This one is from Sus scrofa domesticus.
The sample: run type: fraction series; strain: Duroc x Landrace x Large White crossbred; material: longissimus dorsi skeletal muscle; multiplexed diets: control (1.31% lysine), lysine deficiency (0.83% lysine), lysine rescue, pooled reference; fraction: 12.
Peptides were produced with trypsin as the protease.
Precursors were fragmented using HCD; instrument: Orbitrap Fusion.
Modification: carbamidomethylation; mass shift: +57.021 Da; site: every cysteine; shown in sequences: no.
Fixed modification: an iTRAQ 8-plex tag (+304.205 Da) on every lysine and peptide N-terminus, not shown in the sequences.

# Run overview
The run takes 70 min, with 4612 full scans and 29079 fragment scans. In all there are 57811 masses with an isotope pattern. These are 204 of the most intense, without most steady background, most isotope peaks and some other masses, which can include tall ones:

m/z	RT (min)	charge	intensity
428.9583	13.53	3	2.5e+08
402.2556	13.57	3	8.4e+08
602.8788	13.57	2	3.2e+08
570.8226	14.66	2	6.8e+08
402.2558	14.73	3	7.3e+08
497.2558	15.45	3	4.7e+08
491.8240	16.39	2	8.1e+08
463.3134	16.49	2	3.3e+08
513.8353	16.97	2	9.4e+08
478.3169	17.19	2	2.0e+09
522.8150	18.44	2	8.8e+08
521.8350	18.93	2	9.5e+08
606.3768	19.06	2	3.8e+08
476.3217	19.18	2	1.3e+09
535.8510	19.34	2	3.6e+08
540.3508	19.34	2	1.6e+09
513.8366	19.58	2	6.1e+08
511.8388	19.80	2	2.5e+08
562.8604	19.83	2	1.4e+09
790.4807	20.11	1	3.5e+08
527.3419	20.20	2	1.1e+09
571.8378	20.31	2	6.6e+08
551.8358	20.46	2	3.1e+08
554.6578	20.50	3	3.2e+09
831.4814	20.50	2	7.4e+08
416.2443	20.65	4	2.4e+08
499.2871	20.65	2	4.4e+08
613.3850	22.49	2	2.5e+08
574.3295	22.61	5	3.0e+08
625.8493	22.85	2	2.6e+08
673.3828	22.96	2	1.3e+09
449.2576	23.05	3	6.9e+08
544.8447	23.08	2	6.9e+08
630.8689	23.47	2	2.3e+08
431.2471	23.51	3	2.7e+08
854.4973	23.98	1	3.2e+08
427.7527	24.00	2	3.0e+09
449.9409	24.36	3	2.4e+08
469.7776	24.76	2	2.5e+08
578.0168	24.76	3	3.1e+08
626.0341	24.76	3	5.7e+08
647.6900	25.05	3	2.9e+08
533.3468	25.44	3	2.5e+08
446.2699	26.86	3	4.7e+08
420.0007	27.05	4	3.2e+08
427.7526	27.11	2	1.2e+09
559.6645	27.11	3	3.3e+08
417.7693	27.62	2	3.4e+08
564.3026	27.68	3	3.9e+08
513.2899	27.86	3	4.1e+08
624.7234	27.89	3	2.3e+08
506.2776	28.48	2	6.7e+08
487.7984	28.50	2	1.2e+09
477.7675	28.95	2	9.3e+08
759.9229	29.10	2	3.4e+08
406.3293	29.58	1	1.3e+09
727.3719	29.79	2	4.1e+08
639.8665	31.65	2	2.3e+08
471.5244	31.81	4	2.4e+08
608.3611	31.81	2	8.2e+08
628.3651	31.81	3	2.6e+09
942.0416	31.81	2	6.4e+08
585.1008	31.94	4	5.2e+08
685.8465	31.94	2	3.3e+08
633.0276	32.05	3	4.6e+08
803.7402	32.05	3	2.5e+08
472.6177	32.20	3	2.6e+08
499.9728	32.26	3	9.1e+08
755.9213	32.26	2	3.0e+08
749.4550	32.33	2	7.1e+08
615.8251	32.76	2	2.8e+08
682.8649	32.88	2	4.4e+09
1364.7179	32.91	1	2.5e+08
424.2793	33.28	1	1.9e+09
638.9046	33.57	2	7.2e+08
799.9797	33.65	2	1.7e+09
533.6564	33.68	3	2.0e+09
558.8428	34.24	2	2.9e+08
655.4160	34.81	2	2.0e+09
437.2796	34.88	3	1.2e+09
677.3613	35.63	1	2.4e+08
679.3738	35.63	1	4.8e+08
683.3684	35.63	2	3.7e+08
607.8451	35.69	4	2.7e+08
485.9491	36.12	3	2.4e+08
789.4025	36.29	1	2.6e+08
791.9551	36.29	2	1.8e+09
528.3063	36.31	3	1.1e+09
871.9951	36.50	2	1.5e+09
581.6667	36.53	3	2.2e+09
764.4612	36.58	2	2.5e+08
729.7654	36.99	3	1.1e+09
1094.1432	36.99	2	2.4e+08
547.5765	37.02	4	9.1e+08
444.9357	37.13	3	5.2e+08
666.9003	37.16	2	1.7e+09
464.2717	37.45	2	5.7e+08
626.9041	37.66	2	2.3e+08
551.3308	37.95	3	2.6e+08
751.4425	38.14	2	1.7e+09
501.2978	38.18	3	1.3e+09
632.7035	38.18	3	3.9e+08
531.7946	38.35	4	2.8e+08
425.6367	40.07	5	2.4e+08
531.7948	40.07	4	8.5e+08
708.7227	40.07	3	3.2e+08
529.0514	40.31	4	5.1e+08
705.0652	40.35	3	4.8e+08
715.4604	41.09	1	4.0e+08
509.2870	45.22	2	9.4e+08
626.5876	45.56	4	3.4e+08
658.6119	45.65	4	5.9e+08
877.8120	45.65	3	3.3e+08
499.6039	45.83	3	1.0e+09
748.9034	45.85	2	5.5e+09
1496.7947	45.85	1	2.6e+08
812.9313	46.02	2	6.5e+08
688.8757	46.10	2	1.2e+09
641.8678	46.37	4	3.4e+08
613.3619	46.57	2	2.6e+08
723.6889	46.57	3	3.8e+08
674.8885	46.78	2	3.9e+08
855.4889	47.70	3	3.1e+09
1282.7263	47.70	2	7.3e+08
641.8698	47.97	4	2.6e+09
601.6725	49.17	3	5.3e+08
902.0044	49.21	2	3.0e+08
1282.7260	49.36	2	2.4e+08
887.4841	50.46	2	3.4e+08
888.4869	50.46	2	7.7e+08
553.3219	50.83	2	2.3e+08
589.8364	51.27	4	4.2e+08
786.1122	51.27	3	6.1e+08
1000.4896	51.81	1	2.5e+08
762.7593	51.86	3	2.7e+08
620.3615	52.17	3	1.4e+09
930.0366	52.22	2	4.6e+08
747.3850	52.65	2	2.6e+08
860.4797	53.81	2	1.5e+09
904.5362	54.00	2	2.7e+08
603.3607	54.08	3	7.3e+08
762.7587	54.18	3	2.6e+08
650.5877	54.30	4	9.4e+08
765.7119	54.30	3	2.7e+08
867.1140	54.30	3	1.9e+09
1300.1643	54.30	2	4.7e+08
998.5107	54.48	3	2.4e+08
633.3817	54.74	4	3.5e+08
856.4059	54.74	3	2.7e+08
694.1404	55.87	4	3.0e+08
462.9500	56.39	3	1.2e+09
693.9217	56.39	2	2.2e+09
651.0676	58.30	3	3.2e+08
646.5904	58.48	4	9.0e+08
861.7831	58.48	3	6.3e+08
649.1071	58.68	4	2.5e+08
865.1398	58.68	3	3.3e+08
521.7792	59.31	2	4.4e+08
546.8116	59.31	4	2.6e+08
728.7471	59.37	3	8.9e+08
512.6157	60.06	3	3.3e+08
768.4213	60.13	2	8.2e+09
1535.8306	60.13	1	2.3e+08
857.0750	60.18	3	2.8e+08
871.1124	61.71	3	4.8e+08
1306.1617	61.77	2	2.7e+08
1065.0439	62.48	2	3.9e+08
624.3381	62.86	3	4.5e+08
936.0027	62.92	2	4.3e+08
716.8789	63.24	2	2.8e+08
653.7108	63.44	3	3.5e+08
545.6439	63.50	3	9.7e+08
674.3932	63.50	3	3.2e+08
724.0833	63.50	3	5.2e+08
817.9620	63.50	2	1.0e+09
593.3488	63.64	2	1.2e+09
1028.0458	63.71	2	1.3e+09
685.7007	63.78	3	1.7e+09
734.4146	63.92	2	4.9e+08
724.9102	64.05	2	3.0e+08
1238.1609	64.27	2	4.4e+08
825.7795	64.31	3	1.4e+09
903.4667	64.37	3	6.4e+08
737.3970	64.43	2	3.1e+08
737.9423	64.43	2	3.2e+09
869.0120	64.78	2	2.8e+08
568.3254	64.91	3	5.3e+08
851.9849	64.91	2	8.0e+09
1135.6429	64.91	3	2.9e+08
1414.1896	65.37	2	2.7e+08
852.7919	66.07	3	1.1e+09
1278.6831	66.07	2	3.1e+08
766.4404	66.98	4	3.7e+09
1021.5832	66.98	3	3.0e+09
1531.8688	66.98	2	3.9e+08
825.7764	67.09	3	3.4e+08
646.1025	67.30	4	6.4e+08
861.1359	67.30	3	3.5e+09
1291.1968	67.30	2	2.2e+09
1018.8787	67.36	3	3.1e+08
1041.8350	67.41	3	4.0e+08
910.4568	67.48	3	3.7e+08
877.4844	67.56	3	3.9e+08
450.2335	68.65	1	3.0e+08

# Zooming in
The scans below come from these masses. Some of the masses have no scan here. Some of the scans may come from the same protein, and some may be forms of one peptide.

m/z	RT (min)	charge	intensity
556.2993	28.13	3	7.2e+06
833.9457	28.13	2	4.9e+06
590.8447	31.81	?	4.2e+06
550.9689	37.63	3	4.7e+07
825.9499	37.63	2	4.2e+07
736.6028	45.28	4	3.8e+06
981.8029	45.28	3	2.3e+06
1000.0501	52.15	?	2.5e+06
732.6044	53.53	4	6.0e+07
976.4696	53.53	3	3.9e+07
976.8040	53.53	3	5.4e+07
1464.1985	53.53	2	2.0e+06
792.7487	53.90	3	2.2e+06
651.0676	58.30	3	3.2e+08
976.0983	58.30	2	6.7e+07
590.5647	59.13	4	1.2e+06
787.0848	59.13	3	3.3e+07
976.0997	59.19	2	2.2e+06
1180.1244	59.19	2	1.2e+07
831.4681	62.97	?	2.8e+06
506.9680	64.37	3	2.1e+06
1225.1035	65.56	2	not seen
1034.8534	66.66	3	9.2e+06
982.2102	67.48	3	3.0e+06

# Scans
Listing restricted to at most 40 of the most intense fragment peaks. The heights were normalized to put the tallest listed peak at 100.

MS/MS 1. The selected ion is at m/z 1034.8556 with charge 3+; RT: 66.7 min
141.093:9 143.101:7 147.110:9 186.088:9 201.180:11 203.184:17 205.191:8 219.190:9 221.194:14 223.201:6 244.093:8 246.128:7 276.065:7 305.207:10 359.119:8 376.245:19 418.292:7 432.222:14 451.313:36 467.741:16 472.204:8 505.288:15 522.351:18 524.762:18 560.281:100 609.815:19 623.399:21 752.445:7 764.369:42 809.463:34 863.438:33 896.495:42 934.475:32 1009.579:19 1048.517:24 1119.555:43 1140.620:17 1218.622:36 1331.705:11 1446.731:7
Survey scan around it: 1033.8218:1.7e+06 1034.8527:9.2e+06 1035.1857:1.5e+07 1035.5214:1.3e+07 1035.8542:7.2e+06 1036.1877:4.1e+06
Match: AEGSDVANAVLDGADCIMLSGETAK
Chance of being right: 99%
Peak labels:
m/z 451.313: y1
m/z 522.351: y2
m/z 623.399: y3
m/z 752.445: y4
m/z 809.463: y5
m/z 896.495: y6
m/z 1009.579: y7
m/z 1140.620: y8
m/z 376.245: b1
m/z 505.288: b2
m/z 764.369: b5
m/z 863.438: b6
m/z 934.475: b7
m/z 1048.517: b8
m/z 1119.555: b9
m/z 1218.622: b10
m/z 1331.705: b11
m/z 1446.731: b12
m/z 186.088: int. AN
m/z 244.093: int. DGA
m/z 276.065: int. DC
m/z 359.119: int. DGAD

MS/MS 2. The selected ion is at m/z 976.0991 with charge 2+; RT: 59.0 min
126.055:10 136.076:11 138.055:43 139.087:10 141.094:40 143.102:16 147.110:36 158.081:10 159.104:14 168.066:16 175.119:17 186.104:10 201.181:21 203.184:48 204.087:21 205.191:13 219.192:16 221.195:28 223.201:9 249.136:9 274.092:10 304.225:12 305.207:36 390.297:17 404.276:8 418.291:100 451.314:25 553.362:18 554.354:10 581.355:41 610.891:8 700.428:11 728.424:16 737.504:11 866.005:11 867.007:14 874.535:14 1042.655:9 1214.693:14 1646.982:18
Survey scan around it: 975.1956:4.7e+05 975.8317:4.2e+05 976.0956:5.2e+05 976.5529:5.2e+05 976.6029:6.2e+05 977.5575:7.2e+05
Match: KGDVVIVLTGWR
Chance of being right: 75%
Peak labels:
m/z 175.119: y1
m/z 1042.655: y9
m/z 1214.693: y11
m/z 737.504: b1
m/z 610.891: b6(2+)

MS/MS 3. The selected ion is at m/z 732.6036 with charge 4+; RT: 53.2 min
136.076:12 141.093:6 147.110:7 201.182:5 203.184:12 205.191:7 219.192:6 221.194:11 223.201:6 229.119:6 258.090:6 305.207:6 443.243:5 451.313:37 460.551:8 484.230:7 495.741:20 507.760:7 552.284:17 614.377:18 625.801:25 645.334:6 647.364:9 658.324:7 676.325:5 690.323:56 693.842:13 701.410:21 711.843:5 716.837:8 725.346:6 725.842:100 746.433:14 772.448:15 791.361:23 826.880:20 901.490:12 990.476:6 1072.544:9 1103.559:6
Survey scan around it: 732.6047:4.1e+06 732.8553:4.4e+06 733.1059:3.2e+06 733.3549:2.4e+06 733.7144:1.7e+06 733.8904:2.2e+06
Match: ASSHSTDLM[+15.9949]EAMAMGSVEASYK
Chance of being right: 99%
Peak labels:
m/z 451.313: y1
m/z 614.377: y2
m/z 701.410: y3
m/z 772.448: y4
m/z 901.490: y5
m/z 990.476: b7
m/z 495.741: b7(2+)
m/z 1103.559: b8
m/z 552.284: b8(2+)
m/z 625.801: b9(2+)
m/z 690.323: b10(2+)
m/z 725.842: b11(2+)
m/z 791.361: b12(2+)
m/z 826.880: b13(2+)
m/z 716.837: b11-18(2+)
m/z 229.119: int. DL
m/z 136.076: imm(Y)

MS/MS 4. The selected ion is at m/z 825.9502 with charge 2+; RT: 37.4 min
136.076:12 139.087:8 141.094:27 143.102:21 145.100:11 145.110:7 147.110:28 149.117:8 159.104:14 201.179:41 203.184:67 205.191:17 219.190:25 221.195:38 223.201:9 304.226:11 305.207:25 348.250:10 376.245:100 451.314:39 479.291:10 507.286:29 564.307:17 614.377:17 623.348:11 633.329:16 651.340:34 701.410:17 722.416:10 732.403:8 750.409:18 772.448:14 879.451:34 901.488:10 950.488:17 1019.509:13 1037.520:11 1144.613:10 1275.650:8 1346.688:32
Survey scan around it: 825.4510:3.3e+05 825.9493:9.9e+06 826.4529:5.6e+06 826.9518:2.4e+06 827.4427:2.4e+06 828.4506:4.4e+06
Relative to scan 3, this peptide measures about 1276.50 Da lighter. The peaks in common include that scan's y1, y2, y3, y4 and y5.
Match: AMGSVEASYK
Chance of being right: 99%
Peak labels:
m/z 451.314: y1
m/z 614.377: y2
m/z 701.410: y3
m/z 772.448: y4
m/z 901.488: y5
m/z 1144.613: y8
m/z 1275.650: y9
m/z 376.245: b1
m/z 507.286: b2
m/z 564.307: b3
m/z 651.340: b4
m/z 750.409: b5
m/z 879.451: b6
m/z 950.488: b7
m/z 1037.520: b8
m/z 633.329: b4-18
m/z 732.403: b5-18
m/z 1019.509: b8-18
m/z 348.250: a1
m/z 479.291: a2
m/z 623.348: a4
m/z 722.416: a5
m/z 136.076: imm(Y)

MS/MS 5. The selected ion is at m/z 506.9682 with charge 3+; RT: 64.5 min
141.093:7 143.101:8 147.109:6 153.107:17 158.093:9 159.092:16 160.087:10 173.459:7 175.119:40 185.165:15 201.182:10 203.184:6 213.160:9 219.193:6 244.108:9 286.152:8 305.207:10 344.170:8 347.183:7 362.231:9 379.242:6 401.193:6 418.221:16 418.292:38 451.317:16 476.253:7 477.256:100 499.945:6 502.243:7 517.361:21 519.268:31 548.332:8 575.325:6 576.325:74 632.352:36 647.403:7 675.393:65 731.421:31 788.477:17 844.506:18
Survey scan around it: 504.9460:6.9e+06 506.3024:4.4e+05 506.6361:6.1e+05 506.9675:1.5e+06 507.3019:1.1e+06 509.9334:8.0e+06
Match: GDVVIVLTGWR
Chance of being right: 99%
Peak labels:
m/z 175.119: y1
m/z 418.221: y3
m/z 519.268: y4
m/z 632.352: y5
m/z 731.421: y6
m/z 844.506: y7
m/z 362.231: b1
m/z 477.256: b2
m/z 576.325: b3
m/z 675.393: b4
m/z 788.477: b5
m/z 158.093: y1-17
m/z 344.170: y2-17
m/z 401.193: y3-17
m/z 502.243: y4-17
m/z 548.332: a3
m/z 647.403: a4
m/z 185.165: int. VI-28
m/z 213.160: int. VI
m/z 244.108: int. GW
m/z 159.092: imm(W)

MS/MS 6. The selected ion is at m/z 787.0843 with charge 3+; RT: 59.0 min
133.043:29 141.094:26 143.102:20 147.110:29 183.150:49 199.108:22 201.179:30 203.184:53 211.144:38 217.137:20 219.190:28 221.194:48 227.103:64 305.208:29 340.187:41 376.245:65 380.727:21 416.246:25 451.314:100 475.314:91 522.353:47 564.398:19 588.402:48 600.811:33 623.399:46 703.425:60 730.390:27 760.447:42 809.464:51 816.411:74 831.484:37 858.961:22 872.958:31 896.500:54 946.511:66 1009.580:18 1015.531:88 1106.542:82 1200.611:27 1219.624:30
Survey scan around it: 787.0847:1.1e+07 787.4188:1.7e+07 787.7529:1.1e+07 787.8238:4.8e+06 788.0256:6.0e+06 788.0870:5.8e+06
Against scan 1, the neutral mass is about 743.31 Da lighter. The peaks in common include scan 1's b1, y1, y2, y3, y5, y6 and y7. Moved by the same mass: scan 1's b10 to 475.314 (b2 here), b11 to 588.402 (b3 here), b12 to 703.425 (b4 here).
Match: AVLDGADCIMLSGETAK
Chance of being right: 99%
Peak labels:
m/z 451.314: y1
m/z 522.353: y2
m/z 623.399: y3
m/z 809.464: y5
m/z 896.500: y6
m/z 1009.580: y7
m/z 376.245: b1
m/z 475.314: b2
m/z 588.402: b3
m/z 703.425: b4
m/z 760.447: b5
m/z 831.484: b6
m/z 946.511: b7
m/z 1106.542: b8
m/z 1219.624: b9
m/z 133.043: imm(C(cam))

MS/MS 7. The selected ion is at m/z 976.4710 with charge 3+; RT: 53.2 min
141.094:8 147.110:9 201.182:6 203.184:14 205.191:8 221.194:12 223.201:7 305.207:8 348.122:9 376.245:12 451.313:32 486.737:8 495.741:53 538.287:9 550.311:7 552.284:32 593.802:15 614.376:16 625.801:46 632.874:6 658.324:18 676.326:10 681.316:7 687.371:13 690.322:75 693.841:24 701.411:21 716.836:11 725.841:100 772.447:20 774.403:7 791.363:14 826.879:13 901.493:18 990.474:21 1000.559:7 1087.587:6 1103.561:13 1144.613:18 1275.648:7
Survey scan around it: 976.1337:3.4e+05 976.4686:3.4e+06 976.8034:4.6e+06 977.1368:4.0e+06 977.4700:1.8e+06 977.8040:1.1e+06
The same neutral mass as scan 3, at another charge and at about the same time. Recurring here: that scan's b11(2+), b12(2+), b13(2+), y1, y2, y3, y4 and y5.
Match: ASSHSTDLM[+15.9949]EAMAMGSVEASYK
Chance of being right: 99%
Peak labels:
m/z 451.313: y1
m/z 614.376: y2
m/z 701.411: y3
m/z 772.447: y4
m/z 901.493: y5
m/z 1000.559: y6
m/z 1087.587: y7
m/z 1144.613: y8
m/z 1275.648: y9
m/z 376.245: b1
m/z 550.311: b3
m/z 687.371: b4
m/z 774.403: b5
m/z 990.474: b7
m/z 495.741: b7(2+)
m/z 1103.561: b8
m/z 552.284: b8(2+)
m/z 625.801: b9(2+)
m/z 690.322: b10(2+)
m/z 725.841: b11(2+)
m/z 791.363: b12(2+)
m/z 826.879: b13(2+)
m/z 486.737: b7-18(2+)
m/z 681.316: b10-18(2+)
m/z 716.836: b11-18(2+)
m/z 348.122: int. M[+15.9949]EA

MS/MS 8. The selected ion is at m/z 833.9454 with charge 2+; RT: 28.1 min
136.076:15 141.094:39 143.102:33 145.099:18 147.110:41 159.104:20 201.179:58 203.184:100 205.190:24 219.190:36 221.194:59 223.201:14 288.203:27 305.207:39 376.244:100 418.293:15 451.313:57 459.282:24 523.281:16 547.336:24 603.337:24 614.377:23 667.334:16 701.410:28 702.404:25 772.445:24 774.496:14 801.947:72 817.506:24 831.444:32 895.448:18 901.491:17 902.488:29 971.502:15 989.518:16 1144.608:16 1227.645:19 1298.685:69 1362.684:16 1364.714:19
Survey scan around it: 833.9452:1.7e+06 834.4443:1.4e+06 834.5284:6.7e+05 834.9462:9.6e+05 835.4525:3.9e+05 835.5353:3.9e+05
Relative to scan 4, this peptide measures about 15.99 Da heavier. Recurring here: scan 4's b1, y1, y2, y3, y4, y5 and y8. Shifted by that mass: scan 4's b2 to 523.281, b4 to 667.334, b6 to 895.448.
Match: AM[+15.9949]GSVEASYK
Chance of being right: 99%
Peak labels:
m/z 451.313: y1
m/z 614.377: y2
m/z 701.410: y3
m/z 772.445: y4
m/z 901.491: y5
m/z 1144.608: y8
m/z 376.244: b1
m/z 523.281: b2
m/z 667.334: b4
m/z 895.448: b6
m/z 1227.645: y9-64
m/z 459.282: b2-64
m/z 603.337: b4-64
m/z 702.404: b5-64
m/z 831.444: b6-64
m/z 902.488: b7-64
m/z 989.518: b8-64
m/z 801.947: precursor-64(2+)
m/z 136.076: imm(Y)

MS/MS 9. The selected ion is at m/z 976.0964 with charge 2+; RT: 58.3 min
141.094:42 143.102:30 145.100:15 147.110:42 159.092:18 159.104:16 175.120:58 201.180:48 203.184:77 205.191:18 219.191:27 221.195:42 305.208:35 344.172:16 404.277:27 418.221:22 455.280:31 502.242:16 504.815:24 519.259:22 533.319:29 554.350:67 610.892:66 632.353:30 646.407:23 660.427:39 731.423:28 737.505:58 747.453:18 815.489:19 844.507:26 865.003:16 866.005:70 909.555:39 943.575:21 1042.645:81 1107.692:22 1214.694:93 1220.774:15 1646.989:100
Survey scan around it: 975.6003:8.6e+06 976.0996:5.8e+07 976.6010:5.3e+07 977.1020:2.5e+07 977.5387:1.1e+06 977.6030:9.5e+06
Compared with scan 5, the neutral mass is about 432.30 Da heavier. Recurring here: scan 5's y1, y3, y5, y6 and y7. Moved by the same mass: that scan's b4 to 1107.692 (b5 here).
Match: KGDVVIVLTGWR
Chance of being right: 99%
Peak labels:
m/z 175.120: y1
m/z 418.221: y3
m/z 632.353: y5
m/z 731.423: y6
m/z 844.507: y7
m/z 943.575: y8
m/z 1042.645: y9
m/z 1214.694: y11
m/z 1107.692: b5
m/z 610.892: b6(2+)
m/z 660.427: b7(2+)
m/z 344.172: y2-17
m/z 502.242: y4-17
m/z 159.092: imm(W)

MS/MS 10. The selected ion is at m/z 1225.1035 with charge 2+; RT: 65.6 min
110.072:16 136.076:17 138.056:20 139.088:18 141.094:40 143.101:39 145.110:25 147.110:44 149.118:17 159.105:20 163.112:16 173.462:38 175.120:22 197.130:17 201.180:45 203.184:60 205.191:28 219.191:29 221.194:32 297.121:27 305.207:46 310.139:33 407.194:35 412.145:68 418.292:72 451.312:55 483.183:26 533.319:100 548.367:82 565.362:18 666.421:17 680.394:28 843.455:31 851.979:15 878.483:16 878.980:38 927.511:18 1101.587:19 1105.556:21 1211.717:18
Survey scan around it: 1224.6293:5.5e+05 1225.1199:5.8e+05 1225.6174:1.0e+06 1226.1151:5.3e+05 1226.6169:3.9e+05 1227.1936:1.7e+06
Match: IDFYFDENPYFENK
Chance of being right: 99%
Peak labels:
m/z 451.312: y1
m/z 565.362: y2
m/z 1101.587: y6
m/z 418.292: b1
m/z 533.319: b2
m/z 680.394: b3
m/z 843.455: b4
m/z 1105.556: b6
m/z 136.076: imm(Y)

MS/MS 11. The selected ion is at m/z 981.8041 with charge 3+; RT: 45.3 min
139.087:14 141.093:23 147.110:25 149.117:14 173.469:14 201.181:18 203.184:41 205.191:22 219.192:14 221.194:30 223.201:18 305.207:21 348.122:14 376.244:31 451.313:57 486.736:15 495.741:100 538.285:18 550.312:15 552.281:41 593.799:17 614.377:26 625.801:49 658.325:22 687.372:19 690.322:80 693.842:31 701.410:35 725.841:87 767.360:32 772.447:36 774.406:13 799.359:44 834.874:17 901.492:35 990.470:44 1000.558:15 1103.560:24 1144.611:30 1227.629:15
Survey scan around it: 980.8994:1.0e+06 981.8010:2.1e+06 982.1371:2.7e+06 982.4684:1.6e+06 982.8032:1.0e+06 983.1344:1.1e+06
Relative to scan 7, the neutral mass is about 16.00 Da heavier. Shared peaks include that scan's b11(2+), y1, y2, y3, y4, y5, y6 and y8. Shifted by that mass, divided by the ion's charge: that scan's b12(2+) to 799.359, b13(2+) to 834.874.
Match: ASSHSTDLM[+15.9949]EAM[+15.9949]AMGSVEASYK
Chance of being right: 98%
Peak labels:
m/z 451.313: y1
m/z 614.377: y2
m/z 701.410: y3
m/z 772.447: y4
m/z 901.492: y5
m/z 1000.558: y6
m/z 1144.611: y8
m/z 376.244: b1
m/z 550.312: b3
m/z 687.372: b4
m/z 774.406: b5
m/z 990.470: b7
m/z 495.741: b7(2+)
m/z 1103.560: b8
m/z 552.281: b8(2+)
m/z 625.801: b9(2+)
m/z 690.322: b10(2+)
m/z 725.841: b11(2+)
m/z 799.359: b12(2+)
m/z 834.874: b13(2+)
m/z 486.736: b7-18(2+)
m/z 348.122: int. M[+15.9949]EA

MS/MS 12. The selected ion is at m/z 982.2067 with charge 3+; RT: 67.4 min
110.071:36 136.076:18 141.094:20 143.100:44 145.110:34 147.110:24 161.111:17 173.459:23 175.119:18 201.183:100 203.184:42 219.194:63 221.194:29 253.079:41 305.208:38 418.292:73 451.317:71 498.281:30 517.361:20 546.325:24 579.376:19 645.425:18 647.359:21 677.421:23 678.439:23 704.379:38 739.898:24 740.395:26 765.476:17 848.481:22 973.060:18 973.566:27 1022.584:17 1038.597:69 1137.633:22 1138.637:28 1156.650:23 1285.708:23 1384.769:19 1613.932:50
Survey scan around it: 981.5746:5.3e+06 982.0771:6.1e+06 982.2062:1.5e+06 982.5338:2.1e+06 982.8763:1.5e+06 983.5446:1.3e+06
Match: LSFLYLDHNALESVPLNLPESLR
Chance of being right: 90%
Peak labels:
m/z 175.119: y1
m/z 1038.597: y9
m/z 418.292: b1
m/z 765.476: b4
m/z 1156.650: b7
m/z 647.359: b8(2+)
m/z 704.379: b9(2+)
m/z 739.898: b10(2+)
m/z 1138.637: b7-18
m/z 110.071: imm(H)
m/z 136.076: imm(Y)
m/z 740.395: b10(2+) iso1

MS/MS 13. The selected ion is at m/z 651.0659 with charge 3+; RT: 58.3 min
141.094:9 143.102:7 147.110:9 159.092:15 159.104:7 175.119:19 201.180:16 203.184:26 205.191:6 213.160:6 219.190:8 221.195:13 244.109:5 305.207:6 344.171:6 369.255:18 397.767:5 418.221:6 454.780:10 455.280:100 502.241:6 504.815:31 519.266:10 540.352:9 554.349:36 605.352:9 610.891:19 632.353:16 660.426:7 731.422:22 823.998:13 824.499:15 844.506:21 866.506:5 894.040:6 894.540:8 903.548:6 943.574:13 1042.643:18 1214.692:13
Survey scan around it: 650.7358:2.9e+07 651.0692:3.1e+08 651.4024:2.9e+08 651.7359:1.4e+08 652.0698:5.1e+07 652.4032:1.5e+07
Same neutral mass as scan 9, in a different charge state and at about the same time. Recurring here: scan 9's y1, y3, y5, y6, y7, y8, y9 and y11.
Match: KGDVVIVLTGWR
Chance of being right: 99%
Peak labels:
m/z 175.119: y1
m/z 418.221: y3
m/z 519.266: y4
m/z 632.353: y5
m/z 731.422: y6
m/z 844.506: y7
m/z 943.574: y8
m/z 1042.643: y9
m/z 1214.692: y11
m/z 369.255: b1(2+)
m/z 397.767: b2(2+)
m/z 455.280: b3(2+)
m/z 504.815: b4(2+)
m/z 554.349: b5(2+)
m/z 610.891: b6(2+)
m/z 660.426: b7(2+)
m/z 344.171: y2-17
m/z 502.241: y4-17
m/z 213.160: int. VI
m/z 244.109: int. GW
m/z 159.092: imm(W)

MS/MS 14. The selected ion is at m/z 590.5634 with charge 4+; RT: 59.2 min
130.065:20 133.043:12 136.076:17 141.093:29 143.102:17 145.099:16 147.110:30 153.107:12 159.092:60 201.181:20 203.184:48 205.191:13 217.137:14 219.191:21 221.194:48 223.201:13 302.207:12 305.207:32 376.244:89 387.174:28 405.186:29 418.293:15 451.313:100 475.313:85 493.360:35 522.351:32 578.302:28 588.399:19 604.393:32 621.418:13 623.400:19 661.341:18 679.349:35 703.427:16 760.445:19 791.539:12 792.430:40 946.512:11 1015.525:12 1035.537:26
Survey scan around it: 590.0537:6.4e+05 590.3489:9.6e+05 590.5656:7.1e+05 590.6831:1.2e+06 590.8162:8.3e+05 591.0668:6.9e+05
Same neutral mass as scan 6, in a different charge state and at about the same time. The peaks in common include scan 6's b2, b3, b4, b5, b7, y1, y2 and y3.
Match: AVLDGADCIMLSGETAK
Chance of being right: 99%
Peak labels:
m/z 451.313: y1
m/z 522.351: y2
m/z 623.400: y3
m/z 376.244: b1
m/z 475.313: b2
m/z 588.399: b3
m/z 703.427: b4
m/z 760.445: b5
m/z 946.512: b7
m/z 792.430: y5-17
m/z 133.043: imm(C(cam))

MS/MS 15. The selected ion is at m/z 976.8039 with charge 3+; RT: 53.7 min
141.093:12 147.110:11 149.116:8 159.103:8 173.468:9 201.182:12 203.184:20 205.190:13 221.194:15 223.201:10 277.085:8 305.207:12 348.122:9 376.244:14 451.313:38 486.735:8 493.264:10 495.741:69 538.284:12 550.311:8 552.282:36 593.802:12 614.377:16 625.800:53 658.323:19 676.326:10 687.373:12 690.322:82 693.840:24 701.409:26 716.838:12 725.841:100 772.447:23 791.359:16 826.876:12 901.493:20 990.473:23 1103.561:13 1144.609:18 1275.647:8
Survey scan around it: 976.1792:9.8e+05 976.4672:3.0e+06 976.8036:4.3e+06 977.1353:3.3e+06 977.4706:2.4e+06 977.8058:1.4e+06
Match: ASSHSTDLM[+15.9949]EAMAMGSVEASYK isolated at M+1
Chance of being right: 99%
Peak labels:
m/z 451.313: y1
m/z 614.377: y2
m/z 701.409: y3
m/z 772.447: y4
m/z 901.493: y5
m/z 1144.609: y8
m/z 1275.647: y9
m/z 376.244: b1
m/z 550.311: b3
m/z 687.373: b4
m/z 990.473: b7
m/z 495.741: b7(2+)
m/z 1103.561: b8
m/z 552.282: b8(2+)
m/z 625.800: b9(2+)
m/z 690.322: b10(2+)
m/z 725.841: b11(2+)
m/z 791.359: b12(2+)
m/z 826.876: b13(2+)
m/z 486.735: b7-18(2+)
m/z 716.838: b11-18(2+)
m/z 277.085: int. M[+15.9949]E
m/z 348.122: int. M[+15.9949]EA

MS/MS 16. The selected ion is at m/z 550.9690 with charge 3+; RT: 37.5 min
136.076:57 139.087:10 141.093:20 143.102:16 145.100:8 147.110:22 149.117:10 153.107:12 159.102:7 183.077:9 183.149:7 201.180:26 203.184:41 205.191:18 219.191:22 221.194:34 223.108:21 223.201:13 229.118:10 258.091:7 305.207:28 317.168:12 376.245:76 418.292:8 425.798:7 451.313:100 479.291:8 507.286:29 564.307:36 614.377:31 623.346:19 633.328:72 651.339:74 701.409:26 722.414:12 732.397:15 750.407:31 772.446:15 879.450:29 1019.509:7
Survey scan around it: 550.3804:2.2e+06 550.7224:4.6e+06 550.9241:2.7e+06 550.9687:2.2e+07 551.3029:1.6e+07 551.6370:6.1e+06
The same neutral mass as scan 4, at another charge and at about the same time. The peaks in common include that scan's b3, b4, b5, b6, y1, y2, y3 and y4.
Match: AMGSVEASYK
Chance of being right: 99%
Peak labels:
m/z 451.313: y1
m/z 614.377: y2
m/z 701.409: y3
m/z 772.446: y4
m/z 376.245: b1
m/z 507.286: b2
m/z 564.307: b3
m/z 651.339: b4
m/z 750.407: b5
m/z 879.450: b6
m/z 633.328: b4-18
m/z 732.397: b5-18
m/z 1019.509: b8-18
m/z 479.291: a2
m/z 623.346: a4
m/z 722.414: a5
m/z 229.118: int. VE
m/z 136.076: imm(Y)

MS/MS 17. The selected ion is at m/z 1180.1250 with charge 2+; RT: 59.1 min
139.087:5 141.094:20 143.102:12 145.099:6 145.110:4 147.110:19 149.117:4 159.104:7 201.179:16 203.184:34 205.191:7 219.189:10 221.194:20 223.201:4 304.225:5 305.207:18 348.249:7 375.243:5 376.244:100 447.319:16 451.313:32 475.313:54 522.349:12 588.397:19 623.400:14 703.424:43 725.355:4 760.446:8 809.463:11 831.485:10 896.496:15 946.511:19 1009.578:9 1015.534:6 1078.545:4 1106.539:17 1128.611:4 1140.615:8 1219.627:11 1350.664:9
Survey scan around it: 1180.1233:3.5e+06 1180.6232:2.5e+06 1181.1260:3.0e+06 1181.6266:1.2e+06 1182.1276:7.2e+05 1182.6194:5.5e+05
The same neutral mass as scan 6, in a different charge state and at about the same time. Recurring here: scan 6's b8, b9, y1, y2, y3, y5, y6 and y7.
Match: AVLDGADCIMLSGETAK
Chance of being right: 99%
Peak labels:
m/z 451.313: y1
m/z 522.349: y2
m/z 623.400: y3
m/z 809.463: y5
m/z 896.496: y6
m/z 1009.578: y7
m/z 1140.615: y8
m/z 376.244: b1
m/z 475.313: b2
m/z 588.397: b3
m/z 703.424: b4
m/z 760.446: b5
m/z 831.485: b6
m/z 946.511: b7
m/z 1106.539: b8
m/z 1219.627: b9
m/z 1350.664: b10
m/z 348.249: a1
m/z 447.319: a2
m/z 1078.545: a8

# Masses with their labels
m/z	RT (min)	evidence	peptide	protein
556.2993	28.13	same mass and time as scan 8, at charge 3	AM[+15.9949]GSVEASYK	PKM
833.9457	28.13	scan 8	AM[+15.9949]GSVEASYK	PKM
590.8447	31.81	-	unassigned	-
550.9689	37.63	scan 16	AMGSVEASYK	PKM
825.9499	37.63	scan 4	AMGSVEASYK	PKM
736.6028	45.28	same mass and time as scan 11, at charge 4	ASSHSTDLM[+15.9949]EAM[+15.9949]AMGSVEASYK	PKM
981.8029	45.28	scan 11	ASSHSTDLM[+15.9949]EAM[+15.9949]AMGSVEASYK	PKM
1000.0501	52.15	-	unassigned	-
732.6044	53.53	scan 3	ASSHSTDLM[+15.9949]EAMAMGSVEASYK	PKM
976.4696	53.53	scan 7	ASSHSTDLM[+15.9949]EAMAMGSVEASYK	PKM
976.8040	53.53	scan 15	ASSHSTDLM[+15.9949]EAMAMGSVEASYK isolated at M+1	PKM
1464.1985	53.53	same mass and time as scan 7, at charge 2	ASSHSTDLM[+15.9949]EAMAMGSVEASYK	PKM
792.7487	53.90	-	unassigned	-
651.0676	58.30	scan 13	KGDVVIVLTGWR	PKM
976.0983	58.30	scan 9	KGDVVIVLTGWR	PKM
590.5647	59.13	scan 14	AVLDGADCIMLSGETAK	PKM
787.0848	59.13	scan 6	AVLDGADCIMLSGETAK	PKM
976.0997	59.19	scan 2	KGDVVIVLTGWR (uncertain)	PKM, if the peptide is right
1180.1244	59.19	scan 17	AVLDGADCIMLSGETAK	PKM
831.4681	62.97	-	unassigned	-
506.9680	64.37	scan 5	GDVVIVLTGWR	PKM
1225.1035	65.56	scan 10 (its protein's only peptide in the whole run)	IDFYFDENPYFENK	SET (rests on one peptide)
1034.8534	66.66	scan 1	AEGSDVANAVLDGADCIMLSGETAK	PKM
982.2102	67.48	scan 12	LSFLYLDHNALESVPLNLPESLR	OGN

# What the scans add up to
- Scans 1, 3, 4, 5, 6, 7, 8, 9, 11, 13, 14, 15, 16 and 17: 6 peptides of Multifunctional fusion protein (PKM, A0A8D0Y5R0). These scans cover residues 949-973, 1007-1028 and 1111-1122 of its 1137 residues. Scan 2 may belong here too.